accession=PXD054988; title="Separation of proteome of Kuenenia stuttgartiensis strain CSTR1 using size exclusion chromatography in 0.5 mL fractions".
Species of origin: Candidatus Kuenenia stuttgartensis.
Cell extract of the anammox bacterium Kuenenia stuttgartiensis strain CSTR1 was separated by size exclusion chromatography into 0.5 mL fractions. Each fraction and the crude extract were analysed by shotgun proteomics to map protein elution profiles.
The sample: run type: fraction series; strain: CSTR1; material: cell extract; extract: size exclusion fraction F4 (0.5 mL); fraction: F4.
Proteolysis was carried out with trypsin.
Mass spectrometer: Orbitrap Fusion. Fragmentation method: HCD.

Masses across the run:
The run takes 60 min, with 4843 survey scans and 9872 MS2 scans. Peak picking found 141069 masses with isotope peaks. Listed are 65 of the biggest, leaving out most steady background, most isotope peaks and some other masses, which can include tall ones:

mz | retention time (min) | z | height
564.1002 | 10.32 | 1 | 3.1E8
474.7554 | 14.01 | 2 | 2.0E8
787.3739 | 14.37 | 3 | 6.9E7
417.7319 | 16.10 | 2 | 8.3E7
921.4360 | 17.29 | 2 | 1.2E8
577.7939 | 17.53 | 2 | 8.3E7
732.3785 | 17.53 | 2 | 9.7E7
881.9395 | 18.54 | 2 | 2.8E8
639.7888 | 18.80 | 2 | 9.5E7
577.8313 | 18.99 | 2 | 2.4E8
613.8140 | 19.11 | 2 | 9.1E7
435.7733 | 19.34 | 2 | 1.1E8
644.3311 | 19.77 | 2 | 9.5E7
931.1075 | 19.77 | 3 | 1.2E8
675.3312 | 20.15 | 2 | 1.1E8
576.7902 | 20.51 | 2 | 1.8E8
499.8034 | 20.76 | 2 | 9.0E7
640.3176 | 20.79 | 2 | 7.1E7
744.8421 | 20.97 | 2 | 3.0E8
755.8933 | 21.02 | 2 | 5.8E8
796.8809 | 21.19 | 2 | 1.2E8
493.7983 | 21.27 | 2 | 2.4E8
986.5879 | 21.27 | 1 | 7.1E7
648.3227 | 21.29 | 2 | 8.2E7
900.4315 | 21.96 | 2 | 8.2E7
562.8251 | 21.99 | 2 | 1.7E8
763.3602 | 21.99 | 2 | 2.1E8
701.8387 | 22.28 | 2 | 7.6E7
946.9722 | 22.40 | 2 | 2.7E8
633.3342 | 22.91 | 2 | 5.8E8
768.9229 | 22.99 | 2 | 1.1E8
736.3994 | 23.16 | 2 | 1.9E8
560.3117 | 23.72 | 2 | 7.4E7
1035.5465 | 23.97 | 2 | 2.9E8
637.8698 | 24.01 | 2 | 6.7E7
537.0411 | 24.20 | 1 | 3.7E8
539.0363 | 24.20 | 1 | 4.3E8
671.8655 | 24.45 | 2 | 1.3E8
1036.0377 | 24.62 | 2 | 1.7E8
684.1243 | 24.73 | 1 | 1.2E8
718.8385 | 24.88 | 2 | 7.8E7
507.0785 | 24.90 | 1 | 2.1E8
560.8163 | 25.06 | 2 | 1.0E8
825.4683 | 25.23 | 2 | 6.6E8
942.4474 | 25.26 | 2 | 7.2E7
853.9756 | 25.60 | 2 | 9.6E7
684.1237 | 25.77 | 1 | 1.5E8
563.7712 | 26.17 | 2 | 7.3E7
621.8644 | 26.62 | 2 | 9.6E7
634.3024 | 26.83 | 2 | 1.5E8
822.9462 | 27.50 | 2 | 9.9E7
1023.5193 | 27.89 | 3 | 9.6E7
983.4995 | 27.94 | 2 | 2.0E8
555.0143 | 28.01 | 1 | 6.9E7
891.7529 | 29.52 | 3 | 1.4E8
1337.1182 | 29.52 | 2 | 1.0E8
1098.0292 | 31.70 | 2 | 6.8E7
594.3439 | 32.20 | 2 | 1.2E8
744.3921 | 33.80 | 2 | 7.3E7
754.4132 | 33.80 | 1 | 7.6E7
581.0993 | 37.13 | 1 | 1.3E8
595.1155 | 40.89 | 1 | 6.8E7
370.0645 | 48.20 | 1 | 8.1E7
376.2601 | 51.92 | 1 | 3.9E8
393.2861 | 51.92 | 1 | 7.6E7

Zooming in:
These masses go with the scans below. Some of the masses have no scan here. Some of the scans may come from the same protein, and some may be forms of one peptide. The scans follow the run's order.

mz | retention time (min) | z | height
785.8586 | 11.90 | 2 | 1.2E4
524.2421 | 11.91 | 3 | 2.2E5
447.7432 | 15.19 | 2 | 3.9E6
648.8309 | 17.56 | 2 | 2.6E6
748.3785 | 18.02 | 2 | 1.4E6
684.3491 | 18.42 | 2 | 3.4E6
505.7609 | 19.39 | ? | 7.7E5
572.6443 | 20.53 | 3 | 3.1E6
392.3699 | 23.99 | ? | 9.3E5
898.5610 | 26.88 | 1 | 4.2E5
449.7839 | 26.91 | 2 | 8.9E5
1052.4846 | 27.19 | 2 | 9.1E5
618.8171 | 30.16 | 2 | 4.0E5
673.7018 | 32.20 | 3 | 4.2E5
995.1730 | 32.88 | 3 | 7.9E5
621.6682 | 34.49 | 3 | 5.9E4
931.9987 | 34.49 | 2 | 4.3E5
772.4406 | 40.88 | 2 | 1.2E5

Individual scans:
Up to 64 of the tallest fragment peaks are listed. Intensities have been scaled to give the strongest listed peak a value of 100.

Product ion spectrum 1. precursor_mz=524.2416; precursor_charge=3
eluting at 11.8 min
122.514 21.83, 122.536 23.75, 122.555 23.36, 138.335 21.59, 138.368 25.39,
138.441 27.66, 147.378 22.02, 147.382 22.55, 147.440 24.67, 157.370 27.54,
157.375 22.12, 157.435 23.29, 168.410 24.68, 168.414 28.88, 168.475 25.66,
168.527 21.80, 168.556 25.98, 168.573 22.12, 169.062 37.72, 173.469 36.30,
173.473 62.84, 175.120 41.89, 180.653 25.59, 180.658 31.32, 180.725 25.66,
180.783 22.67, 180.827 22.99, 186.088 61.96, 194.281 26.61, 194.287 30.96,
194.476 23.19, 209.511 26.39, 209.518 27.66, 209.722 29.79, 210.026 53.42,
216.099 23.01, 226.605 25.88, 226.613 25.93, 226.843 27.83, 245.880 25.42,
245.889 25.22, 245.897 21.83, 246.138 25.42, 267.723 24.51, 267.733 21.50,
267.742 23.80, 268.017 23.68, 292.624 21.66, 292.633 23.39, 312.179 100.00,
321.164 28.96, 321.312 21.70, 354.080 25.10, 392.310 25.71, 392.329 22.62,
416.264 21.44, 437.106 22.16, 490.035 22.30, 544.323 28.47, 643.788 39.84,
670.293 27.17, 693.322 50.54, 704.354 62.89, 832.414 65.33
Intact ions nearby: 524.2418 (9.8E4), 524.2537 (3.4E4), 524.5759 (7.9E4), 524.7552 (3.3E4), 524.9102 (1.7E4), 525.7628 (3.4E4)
Proposed peptide: GQVTEEEKENDHR 0.90
Fragment ions: b2-NH3 at 169.062; y1 at 175.120; b2 at 186.088; y2 at 312.179; y10++ at 643.788; y5 at 670.293; y11++ at 693.322

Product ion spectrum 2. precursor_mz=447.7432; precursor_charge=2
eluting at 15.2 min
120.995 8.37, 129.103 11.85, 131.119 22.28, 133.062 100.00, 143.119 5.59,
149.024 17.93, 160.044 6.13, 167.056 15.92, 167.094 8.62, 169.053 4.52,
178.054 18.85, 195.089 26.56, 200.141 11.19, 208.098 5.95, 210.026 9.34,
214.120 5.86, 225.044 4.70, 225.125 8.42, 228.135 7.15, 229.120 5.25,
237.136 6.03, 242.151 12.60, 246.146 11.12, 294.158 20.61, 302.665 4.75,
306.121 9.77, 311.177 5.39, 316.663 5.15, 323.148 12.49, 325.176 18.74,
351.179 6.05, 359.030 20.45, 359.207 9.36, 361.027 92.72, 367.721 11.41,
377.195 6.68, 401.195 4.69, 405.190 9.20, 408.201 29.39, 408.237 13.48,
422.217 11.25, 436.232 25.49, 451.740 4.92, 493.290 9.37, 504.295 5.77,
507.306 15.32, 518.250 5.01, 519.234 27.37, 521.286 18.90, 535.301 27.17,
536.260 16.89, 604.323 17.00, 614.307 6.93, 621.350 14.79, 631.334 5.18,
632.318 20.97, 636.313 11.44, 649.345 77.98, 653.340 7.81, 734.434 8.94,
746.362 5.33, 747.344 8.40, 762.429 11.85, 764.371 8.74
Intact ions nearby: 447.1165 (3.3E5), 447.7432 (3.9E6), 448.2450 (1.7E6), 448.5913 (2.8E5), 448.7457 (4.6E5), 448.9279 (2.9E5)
Proposed peptide: LQGHVNIN 0.98
Fragment ions: y1 at 133.062; b2-NH3 at 225.125; y2-H2O at 228.135; y2-NH3 at 229.120; b2 at 242.151; y2 at 246.146; int(GHV) at 294.158; b6-NH3++ at 316.663; int(QGH) at 323.148; b6++ at 325.176; int(HVN) at 351.179; int(GHVN) at 408.201; a4 at 408.237; int(QGHV) at 422.217; b4 at 436.232; a5 at 507.306; b5 at 535.301; a6 at 621.350; b6-H2O at 631.334; b6-NH3 at 632.318; y6-NH3 at 636.313; b6 at 649.345; y6 at 653.340; a7 at 734.434; b7 at 762.429; y7-NH3 at 764.371

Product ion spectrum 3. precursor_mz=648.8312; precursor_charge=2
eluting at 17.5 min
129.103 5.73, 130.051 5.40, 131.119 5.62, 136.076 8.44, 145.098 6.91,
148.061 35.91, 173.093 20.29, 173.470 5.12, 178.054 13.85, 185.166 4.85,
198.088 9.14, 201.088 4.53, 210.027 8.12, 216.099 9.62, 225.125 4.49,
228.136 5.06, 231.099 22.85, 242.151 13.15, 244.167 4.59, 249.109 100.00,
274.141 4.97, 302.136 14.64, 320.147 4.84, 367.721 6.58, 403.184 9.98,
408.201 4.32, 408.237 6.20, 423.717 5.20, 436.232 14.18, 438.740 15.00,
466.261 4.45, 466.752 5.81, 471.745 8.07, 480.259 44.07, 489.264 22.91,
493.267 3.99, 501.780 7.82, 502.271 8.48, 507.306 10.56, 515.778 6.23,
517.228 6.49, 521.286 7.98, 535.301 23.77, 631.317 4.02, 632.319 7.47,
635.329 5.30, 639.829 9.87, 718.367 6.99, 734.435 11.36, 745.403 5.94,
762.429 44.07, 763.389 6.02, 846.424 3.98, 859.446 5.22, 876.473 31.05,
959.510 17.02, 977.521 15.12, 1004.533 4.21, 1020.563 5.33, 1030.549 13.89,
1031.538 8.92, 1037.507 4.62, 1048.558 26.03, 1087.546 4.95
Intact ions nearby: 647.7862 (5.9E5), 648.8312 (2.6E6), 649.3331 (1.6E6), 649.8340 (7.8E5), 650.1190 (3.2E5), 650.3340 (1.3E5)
Against scan 2, the neutral mass is about 402.18 Da heavier. Recurring here: that scan's b2, b4, b5 and b7.
Proposed peptide: LQGHVNINTATE 0.99
Fragment ions: y1-H2O at 130.051; int(TA-CO) at 145.098; y1 at 148.061; int(TA) at 173.093; int(NT-H2O) at 198.088; int(NT) at 216.099; b2-NH3 at 225.125; int(NI) at 228.136; y2-H2O at 231.099; b2 at 242.151; y2 at 249.109; int(TAT) at 274.141; y3-H2O at 302.136; y3 at 320.147; y4-H2O at 403.184; int(GHVN) at 408.201; a4 at 408.237; b4 at 436.232; b8++ at 438.740; b9-H2O++ at 480.259; b9++ at 489.264; a5 at 507.306; b10-H2O++ at 515.778; y5-H2O at 517.228; b5 at 535.301; b6-NH3 at 632.319; parent-H2O++ at 639.829; a7 at 734.435; b7-NH3 at 745.403; b7 at 762.429; b8-NH3 at 859.446; b8 at 876.473; b9-H2O at 959.510; b9 at 977.521; a10 at 1020.563; b10-H2O at 1030.549; b10-NH3 at 1031.538; y10-H2O at 1037.507; b10 at 1048.558

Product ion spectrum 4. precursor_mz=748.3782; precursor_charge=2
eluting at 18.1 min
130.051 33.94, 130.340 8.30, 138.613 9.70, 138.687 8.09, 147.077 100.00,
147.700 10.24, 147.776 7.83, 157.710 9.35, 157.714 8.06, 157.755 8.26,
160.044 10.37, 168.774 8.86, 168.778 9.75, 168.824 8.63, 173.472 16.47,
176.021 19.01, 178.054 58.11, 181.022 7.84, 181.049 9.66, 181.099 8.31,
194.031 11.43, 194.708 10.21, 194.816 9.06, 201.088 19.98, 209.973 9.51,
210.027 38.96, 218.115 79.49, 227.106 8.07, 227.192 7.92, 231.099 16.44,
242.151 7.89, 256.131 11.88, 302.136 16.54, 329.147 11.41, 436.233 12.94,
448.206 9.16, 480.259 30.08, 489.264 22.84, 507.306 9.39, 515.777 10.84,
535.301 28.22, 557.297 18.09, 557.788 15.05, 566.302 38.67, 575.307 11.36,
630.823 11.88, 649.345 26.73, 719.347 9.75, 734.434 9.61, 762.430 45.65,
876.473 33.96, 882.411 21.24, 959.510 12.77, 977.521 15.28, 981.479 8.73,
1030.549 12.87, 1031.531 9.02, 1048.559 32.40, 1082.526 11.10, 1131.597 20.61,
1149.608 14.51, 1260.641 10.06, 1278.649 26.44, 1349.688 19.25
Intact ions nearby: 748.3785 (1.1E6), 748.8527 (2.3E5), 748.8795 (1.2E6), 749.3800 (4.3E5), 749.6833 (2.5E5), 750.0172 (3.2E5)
Against scan 3, this peptide measures about 199.09 Da heavier. The peaks in common include that scan's b2, b4, b5, b7, b8, b9, b9++ and b10. Shifted by that mass: scan 3's y2 to 448.206 (y4 here).
Proposed peptide: LQGHVNINTATEAQ 0.99
Fragment ions: y1-NH3 at 130.051; y1 at 147.077; y2-NH3 at 201.088; y2 at 218.115; int(TE) at 231.099; b2 at 242.151; int(ATE) at 302.136; y3-H2O at 329.147; b4 at 436.233; y4 at 448.206; b9-H2O++ at 480.259; b9++ at 489.264; a5 at 507.306; b10-H2O++ at 515.777; b5 at 535.301; b11-H2O++ at 566.302; b11++ at 575.307; b12-H2O++ at 630.823; b6 at 649.345; a7 at 734.434; b7 at 762.430; b8 at 876.473; b9-H2O at 959.510; b9 at 977.521; b10-H2O at 1030.549; b10-NH3 at 1031.531; b10 at 1048.559; b11-H2O at 1131.597; b11 at 1149.608; b12-H2O at 1260.641; b12 at 1278.649; b13 at 1349.688

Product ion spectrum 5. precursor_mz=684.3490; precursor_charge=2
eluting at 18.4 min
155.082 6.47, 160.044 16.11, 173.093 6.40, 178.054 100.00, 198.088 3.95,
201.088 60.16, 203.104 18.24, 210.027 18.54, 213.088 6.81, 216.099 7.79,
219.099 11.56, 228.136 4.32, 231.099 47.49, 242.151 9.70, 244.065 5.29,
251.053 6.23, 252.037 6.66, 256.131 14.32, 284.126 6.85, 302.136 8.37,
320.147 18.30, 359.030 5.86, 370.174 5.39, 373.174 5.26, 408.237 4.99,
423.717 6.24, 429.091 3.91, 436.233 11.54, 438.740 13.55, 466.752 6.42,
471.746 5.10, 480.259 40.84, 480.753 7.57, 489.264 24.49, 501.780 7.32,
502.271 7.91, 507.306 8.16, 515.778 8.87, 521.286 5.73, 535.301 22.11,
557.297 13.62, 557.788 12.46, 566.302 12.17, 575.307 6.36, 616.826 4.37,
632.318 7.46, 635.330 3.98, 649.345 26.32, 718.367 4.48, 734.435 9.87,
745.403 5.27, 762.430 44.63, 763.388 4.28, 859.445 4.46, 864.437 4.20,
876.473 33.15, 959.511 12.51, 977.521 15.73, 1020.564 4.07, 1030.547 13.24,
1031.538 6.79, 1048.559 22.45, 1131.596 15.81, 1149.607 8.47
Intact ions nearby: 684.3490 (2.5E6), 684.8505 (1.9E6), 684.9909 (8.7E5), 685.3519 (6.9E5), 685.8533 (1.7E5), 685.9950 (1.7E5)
Relative to scan 3, this peptide measures about 71.04 Da heavier. Recurring here: scan 3's b4, b5, b7, b8, b8++, b9, b9++ and b10. Moved by the same mass: scan 3's y1 to 219.099 (y2 here), y2 to 320.147 (y3 here).
Proposed peptide: LQGHVNINTATEA 0.99
Fragment ions: int(TA-H2O) at 155.082; int(TA) at 173.093; int(NT-H2O) at 198.088; y2-H2O at 201.088; int(TE-CO) at 203.104; int(TE-H2O) at 213.088; int(NT) at 216.099; y2 at 219.099; int(NI) at 228.136; int(TE) at 231.099; b2 at 242.151; y3-H2O at 302.136; y3 at 320.147; y4-H2O at 373.174; a4 at 408.237; b4 at 436.233; b8++ at 438.740; b9-H2O++ at 480.259; b9-NH3++ at 480.753; b9++ at 489.264; a5 at 507.306; b10-H2O++ at 515.778; b5 at 535.301; b11-H2O++ at 566.302; b11++ at 575.307; b6-NH3 at 632.318; b6 at 649.345; a7 at 734.435; b7-NH3 at 745.403; b7 at 762.430; b8-NH3 at 859.445; b8 at 876.473; b9-H2O at 959.511; b9 at 977.521; a10 at 1020.564; b10-H2O at 1030.547; b10-NH3 at 1031.538; b10 at 1048.559; b11-H2O at 1131.596; b11 at 1149.607

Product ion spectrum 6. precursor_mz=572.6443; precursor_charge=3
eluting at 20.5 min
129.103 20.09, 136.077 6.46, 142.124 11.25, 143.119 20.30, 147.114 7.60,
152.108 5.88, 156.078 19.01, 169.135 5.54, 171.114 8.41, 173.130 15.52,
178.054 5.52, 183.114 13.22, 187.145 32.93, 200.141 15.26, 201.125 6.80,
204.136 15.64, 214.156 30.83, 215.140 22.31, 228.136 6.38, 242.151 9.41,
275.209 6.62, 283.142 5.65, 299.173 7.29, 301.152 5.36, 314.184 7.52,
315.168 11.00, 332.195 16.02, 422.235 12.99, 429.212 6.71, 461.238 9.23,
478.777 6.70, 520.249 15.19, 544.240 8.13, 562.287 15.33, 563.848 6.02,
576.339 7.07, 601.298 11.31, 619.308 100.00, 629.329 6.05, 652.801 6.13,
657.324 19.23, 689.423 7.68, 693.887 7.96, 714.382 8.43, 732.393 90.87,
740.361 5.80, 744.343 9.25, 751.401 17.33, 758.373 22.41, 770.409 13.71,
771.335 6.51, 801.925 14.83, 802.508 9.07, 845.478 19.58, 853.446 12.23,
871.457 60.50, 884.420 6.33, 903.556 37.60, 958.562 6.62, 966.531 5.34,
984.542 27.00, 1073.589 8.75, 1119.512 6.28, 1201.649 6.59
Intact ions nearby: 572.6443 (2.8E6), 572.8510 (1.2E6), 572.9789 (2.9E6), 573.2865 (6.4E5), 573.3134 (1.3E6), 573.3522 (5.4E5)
Proposed peptide: unassigned

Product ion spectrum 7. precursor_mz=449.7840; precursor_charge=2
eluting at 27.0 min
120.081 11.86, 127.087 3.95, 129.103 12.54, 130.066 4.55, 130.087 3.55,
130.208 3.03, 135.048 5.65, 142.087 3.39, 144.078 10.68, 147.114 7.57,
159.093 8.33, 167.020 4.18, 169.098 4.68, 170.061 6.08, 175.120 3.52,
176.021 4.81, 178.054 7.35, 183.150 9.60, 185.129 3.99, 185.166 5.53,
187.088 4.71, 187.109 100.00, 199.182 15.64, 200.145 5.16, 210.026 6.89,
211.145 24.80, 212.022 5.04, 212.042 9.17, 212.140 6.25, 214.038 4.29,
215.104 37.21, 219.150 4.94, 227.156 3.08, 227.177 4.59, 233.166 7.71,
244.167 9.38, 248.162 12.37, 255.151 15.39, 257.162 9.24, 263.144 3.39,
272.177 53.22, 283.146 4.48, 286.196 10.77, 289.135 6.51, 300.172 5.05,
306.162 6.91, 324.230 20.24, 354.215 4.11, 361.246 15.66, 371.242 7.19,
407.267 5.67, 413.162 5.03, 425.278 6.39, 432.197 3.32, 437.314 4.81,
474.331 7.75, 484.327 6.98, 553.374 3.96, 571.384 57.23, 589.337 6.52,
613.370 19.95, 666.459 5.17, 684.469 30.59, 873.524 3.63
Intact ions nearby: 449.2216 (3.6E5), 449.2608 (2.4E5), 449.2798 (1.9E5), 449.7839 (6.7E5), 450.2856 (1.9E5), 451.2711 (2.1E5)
Proposed peptide: DVLPLLTK 0.99
Fragment ions: y1-H2O at 129.103; y1-NH3 at 130.087; y1 at 147.114; int(LP-CO) at 183.150; a2 at 187.109; int(LL-CO) at 199.182; int(LP) at 211.145; b2 at 215.104; int(LL) at 227.177; y2 at 248.162; y5++ at 286.196; int(LPL) at 324.230; y3 at 361.246; int(PLLT) at 425.278; int(LPLL) at 437.314; y4 at 474.331; y5-H2O at 553.374; y5 at 571.384; y6-H2O at 666.459; y6 at 684.469

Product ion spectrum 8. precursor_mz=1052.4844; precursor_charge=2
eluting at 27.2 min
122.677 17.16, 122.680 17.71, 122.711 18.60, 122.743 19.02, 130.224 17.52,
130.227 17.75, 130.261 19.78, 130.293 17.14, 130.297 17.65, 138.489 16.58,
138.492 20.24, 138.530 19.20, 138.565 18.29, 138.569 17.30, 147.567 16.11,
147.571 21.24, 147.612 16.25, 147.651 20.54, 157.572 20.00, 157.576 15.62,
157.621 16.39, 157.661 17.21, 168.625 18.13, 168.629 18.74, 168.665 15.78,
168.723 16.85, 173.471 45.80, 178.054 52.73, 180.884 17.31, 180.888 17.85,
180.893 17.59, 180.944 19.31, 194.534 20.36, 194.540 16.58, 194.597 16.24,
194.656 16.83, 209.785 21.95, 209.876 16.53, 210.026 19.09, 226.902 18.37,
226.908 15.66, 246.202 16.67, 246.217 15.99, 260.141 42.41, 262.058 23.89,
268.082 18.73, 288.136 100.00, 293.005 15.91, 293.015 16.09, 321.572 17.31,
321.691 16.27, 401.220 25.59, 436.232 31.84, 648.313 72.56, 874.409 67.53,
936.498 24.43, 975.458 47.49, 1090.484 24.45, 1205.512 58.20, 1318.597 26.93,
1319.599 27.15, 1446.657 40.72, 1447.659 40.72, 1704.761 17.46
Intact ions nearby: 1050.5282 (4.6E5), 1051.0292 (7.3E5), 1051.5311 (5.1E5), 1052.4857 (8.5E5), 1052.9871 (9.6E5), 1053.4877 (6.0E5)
Proposed peptide: TWIEQGAIDDTPEPDFNR 0.99
Fragment ions: a2 at 260.141; b2 at 288.136; b3 at 401.220; y3 at 436.232; y5 at 648.313; y7 at 874.409; y8 at 975.458; y9 at 1090.484; y10 at 1205.512; y11 at 1318.597; y11 M+1 at 1319.599; y13 at 1446.657; y13 M+1 at 1447.659

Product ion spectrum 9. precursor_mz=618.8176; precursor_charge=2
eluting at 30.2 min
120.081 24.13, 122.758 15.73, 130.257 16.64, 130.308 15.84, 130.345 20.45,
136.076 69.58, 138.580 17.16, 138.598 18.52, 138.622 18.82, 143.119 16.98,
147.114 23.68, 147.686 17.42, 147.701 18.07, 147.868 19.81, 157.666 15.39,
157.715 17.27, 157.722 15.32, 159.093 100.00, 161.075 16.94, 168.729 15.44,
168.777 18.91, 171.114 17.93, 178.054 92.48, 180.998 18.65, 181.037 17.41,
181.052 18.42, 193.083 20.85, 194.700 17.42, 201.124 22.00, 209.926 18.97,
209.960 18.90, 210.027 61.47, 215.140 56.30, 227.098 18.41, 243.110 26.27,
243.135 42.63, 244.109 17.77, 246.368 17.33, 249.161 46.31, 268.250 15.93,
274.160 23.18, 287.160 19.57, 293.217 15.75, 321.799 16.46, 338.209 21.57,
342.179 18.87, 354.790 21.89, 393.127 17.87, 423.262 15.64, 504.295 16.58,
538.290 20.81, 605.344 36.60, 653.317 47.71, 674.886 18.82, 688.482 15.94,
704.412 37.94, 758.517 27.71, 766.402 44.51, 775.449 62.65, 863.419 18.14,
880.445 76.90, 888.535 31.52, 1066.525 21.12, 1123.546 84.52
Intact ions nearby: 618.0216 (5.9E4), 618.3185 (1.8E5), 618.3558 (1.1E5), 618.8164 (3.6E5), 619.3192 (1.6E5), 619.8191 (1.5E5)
Proposed peptide: IGWNLDDYIK 0.99
Fragment ions: imm Y at 136.076; a2 at 143.119; y1 at 147.114; imm W at 159.093; b2 at 171.114; y3 at 423.262; y4 at 538.290; y5 at 653.317; y6 at 766.402; y7-NH3 at 863.419; y7 at 880.445; y8 at 1066.525; y9 at 1123.546

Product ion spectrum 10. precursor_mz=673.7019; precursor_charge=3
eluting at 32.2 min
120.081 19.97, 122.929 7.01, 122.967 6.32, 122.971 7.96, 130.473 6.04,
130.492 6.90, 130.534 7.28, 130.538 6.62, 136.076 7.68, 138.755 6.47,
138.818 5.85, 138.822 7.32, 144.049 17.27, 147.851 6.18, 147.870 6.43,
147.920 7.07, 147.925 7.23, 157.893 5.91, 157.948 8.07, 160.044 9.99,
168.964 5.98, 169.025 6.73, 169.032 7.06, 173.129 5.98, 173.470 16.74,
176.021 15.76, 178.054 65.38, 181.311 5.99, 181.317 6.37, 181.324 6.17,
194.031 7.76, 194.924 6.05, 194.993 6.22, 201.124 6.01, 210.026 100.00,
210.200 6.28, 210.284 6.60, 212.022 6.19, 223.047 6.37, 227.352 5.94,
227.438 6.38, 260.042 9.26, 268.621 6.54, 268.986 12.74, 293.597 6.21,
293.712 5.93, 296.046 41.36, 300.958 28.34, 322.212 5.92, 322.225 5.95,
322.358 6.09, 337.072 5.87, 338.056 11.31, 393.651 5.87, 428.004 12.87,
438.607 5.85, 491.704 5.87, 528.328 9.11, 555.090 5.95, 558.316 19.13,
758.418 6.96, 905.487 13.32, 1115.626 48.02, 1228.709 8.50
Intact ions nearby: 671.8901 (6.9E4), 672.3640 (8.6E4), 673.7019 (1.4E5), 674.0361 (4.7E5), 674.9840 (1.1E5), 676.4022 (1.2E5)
Proposed peptide: ISFTNDILPLFTEPQKR 0.90
Fragment ions: imm F at 120.081; a2 at 173.129; b2 at 201.124; y4 at 528.328; y9++ at 558.316; y6 at 758.418; y7 at 905.487; y9 at 1115.626; y10 at 1228.709

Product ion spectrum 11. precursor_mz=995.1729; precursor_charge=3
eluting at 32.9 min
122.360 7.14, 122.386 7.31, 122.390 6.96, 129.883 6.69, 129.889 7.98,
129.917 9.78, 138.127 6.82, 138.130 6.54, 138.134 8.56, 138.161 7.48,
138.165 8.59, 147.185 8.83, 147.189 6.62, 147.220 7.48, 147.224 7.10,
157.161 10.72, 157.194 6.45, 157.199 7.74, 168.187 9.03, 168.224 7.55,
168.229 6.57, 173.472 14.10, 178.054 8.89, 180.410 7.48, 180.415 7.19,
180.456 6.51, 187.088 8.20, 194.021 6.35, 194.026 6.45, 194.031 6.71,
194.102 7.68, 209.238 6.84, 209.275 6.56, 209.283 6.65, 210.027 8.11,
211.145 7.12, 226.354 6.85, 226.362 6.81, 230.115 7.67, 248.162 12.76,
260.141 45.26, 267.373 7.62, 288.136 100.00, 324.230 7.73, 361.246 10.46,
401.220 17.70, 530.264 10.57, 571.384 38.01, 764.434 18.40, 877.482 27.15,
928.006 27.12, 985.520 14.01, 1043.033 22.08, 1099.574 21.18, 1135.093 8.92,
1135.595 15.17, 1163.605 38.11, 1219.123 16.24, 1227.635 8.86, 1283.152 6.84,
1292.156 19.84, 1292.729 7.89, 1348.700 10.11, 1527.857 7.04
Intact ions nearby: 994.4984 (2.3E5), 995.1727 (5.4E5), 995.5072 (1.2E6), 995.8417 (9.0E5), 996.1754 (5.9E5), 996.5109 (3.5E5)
Relative to scan 8, this peptide measures about 879.54 Da heavier. Recurring here: scan 8's b2 and b3. Moved by the same mass: scan 8's y5 to 1527.857 (y13 here).
Proposed peptide: TWIEQGAIDDTPEPDFNRDVLPLLTK 0.99
Fragment ions: int(LP) at 211.145; y2 at 248.162; a2 at 260.141; b2 at 288.136; int(LPL) at 324.230; y3 at 361.246; b3 at 401.220; b4 at 530.264; y5 at 571.384; y13++ at 764.434; y15++ at 877.482; y16++ at 928.006; y17++ at 985.520; y18++ at 1043.033; y19++ at 1099.574; y20++ at 1135.093; y20++ M+1 at 1135.595; y21++ at 1163.605; y22-NH3++ at 1219.123; y22++ at 1227.635; y23-H2O++ at 1283.152; y23++ at 1292.156; y24++ at 1348.700; y13 at 1527.857

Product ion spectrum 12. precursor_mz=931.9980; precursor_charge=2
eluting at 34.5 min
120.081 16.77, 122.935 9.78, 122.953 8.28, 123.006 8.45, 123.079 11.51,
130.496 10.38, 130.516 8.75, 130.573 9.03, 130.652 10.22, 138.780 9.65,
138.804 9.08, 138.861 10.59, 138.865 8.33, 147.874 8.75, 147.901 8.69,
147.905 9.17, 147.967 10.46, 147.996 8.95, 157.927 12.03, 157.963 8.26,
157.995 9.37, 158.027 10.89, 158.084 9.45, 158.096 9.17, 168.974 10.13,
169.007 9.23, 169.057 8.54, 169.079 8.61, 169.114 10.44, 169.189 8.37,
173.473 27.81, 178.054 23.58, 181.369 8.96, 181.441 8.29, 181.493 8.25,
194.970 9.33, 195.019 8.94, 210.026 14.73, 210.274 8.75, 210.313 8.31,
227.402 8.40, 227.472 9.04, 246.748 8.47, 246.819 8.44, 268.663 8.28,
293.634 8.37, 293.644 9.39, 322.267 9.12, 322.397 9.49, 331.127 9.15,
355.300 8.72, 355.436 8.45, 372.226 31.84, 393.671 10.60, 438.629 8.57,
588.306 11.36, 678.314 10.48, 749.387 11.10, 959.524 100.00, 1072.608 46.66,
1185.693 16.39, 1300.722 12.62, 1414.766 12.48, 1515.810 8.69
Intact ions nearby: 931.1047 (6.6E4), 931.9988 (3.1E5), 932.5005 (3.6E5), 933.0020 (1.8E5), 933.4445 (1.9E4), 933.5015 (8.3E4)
Compared with scan 10, the neutral mass is about 156.10 Da lighter. Moved by the same mass: scan 10's y4 to 372.226 (y3 here), y7 to 749.387 (y6 here), y9 to 959.524 (y8 here), y10 to 1072.608 (y9 here).
Proposed peptide: ISFTNDILPLFTEPQK 0.99
Fragment ions: imm F at 120.081; int(TND) at 331.127; y3 at 372.226; int(PLFTE) at 588.306; b6 at 678.314; y6 at 749.387; y8 at 959.524; y9 at 1072.608; y10 at 1185.693; y11 at 1300.722; y12 at 1414.766; y13 at 1515.810

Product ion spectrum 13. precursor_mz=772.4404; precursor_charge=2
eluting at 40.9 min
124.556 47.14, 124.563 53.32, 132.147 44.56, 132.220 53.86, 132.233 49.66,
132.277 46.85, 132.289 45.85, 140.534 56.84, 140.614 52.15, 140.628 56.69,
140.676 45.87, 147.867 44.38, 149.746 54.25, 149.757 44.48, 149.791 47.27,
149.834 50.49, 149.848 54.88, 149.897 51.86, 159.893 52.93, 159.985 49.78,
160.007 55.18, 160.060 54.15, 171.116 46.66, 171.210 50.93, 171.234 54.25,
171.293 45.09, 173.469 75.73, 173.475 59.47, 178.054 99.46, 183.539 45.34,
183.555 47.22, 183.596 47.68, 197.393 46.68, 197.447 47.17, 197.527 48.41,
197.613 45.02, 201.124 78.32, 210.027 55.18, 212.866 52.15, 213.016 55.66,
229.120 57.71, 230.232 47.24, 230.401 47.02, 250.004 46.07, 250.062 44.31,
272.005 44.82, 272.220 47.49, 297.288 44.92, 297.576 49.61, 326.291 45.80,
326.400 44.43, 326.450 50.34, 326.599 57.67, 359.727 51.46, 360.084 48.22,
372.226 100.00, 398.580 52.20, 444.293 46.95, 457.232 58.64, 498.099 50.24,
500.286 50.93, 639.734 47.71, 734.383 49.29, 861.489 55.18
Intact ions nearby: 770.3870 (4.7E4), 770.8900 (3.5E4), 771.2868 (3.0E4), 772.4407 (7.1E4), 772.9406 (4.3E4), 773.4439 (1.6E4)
Proposed peptide: none found

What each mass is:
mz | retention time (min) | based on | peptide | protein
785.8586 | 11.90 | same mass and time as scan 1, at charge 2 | GQVTEEEKENDHR | Putative (Diheme) protein (Q1Q6M1)
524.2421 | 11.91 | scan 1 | GQVTEEEKENDHR | Putative (Diheme) protein (Q1Q6M1)
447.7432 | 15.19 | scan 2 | LQGHVNIN | Helix-hairpin-helix domain-containing protein (Q1PW28)
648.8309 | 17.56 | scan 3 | LQGHVNINTATE | Helix-hairpin-helix domain-containing protein (Q1PW28)
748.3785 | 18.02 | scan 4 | LQGHVNINTATEAQ | Helix-hairpin-helix domain-containing protein (Q1PW28)
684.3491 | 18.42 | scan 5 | LQGHVNINTATEA | Helix-hairpin-helix domain-containing protein (Q1PW28)
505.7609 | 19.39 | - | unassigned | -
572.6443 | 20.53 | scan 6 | unassigned | -
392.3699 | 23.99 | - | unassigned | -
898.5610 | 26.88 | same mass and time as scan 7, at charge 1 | DVLPLLTK | Putative (Diheme) protein (Q1Q6M1)
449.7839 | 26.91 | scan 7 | DVLPLLTK | Putative (Diheme) protein (Q1Q6M1)
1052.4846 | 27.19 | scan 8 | TWIEQGAIDDTPEPDFNR | Putative (Diheme) protein (Q1Q6M1)
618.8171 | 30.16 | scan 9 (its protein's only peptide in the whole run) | IGWNLDDYIK | atpF (rests on one peptide)
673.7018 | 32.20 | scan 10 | ISFTNDILPLFTEPQKR | Putative (Diheme) protein (Q1Q6M1)
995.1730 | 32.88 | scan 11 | TWIEQGAIDDTPEPDFNRDVLPLLTK | Putative (Diheme) protein (Q1Q6M1)
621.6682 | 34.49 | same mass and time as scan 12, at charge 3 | ISFTNDILPLFTEPQK | Putative (Diheme) protein (Q1Q6M1)
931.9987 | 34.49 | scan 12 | ISFTNDILPLFTEPQK | Putative (Diheme) protein (Q1Q6M1)
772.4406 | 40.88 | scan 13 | unassigned | -

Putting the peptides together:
- Scans 1, 7, 8, 10, 11 and 12: 6 peptides of Putative (Diheme) protein (KsCSTR_35950, Q1Q6M1, Kuenenia stuttgartiensis). These scans cover residues 55-71, 167-192 and 259-271 of its 328 residues.
- Scans 2, 3, 4 and 5: 4 peptides of Helix-hairpin-helix domain-containing protein (kustc0678, Q1PW28, Kuenenia stuttgartiensis). These scans cover residues 35-48 of its 112 residues.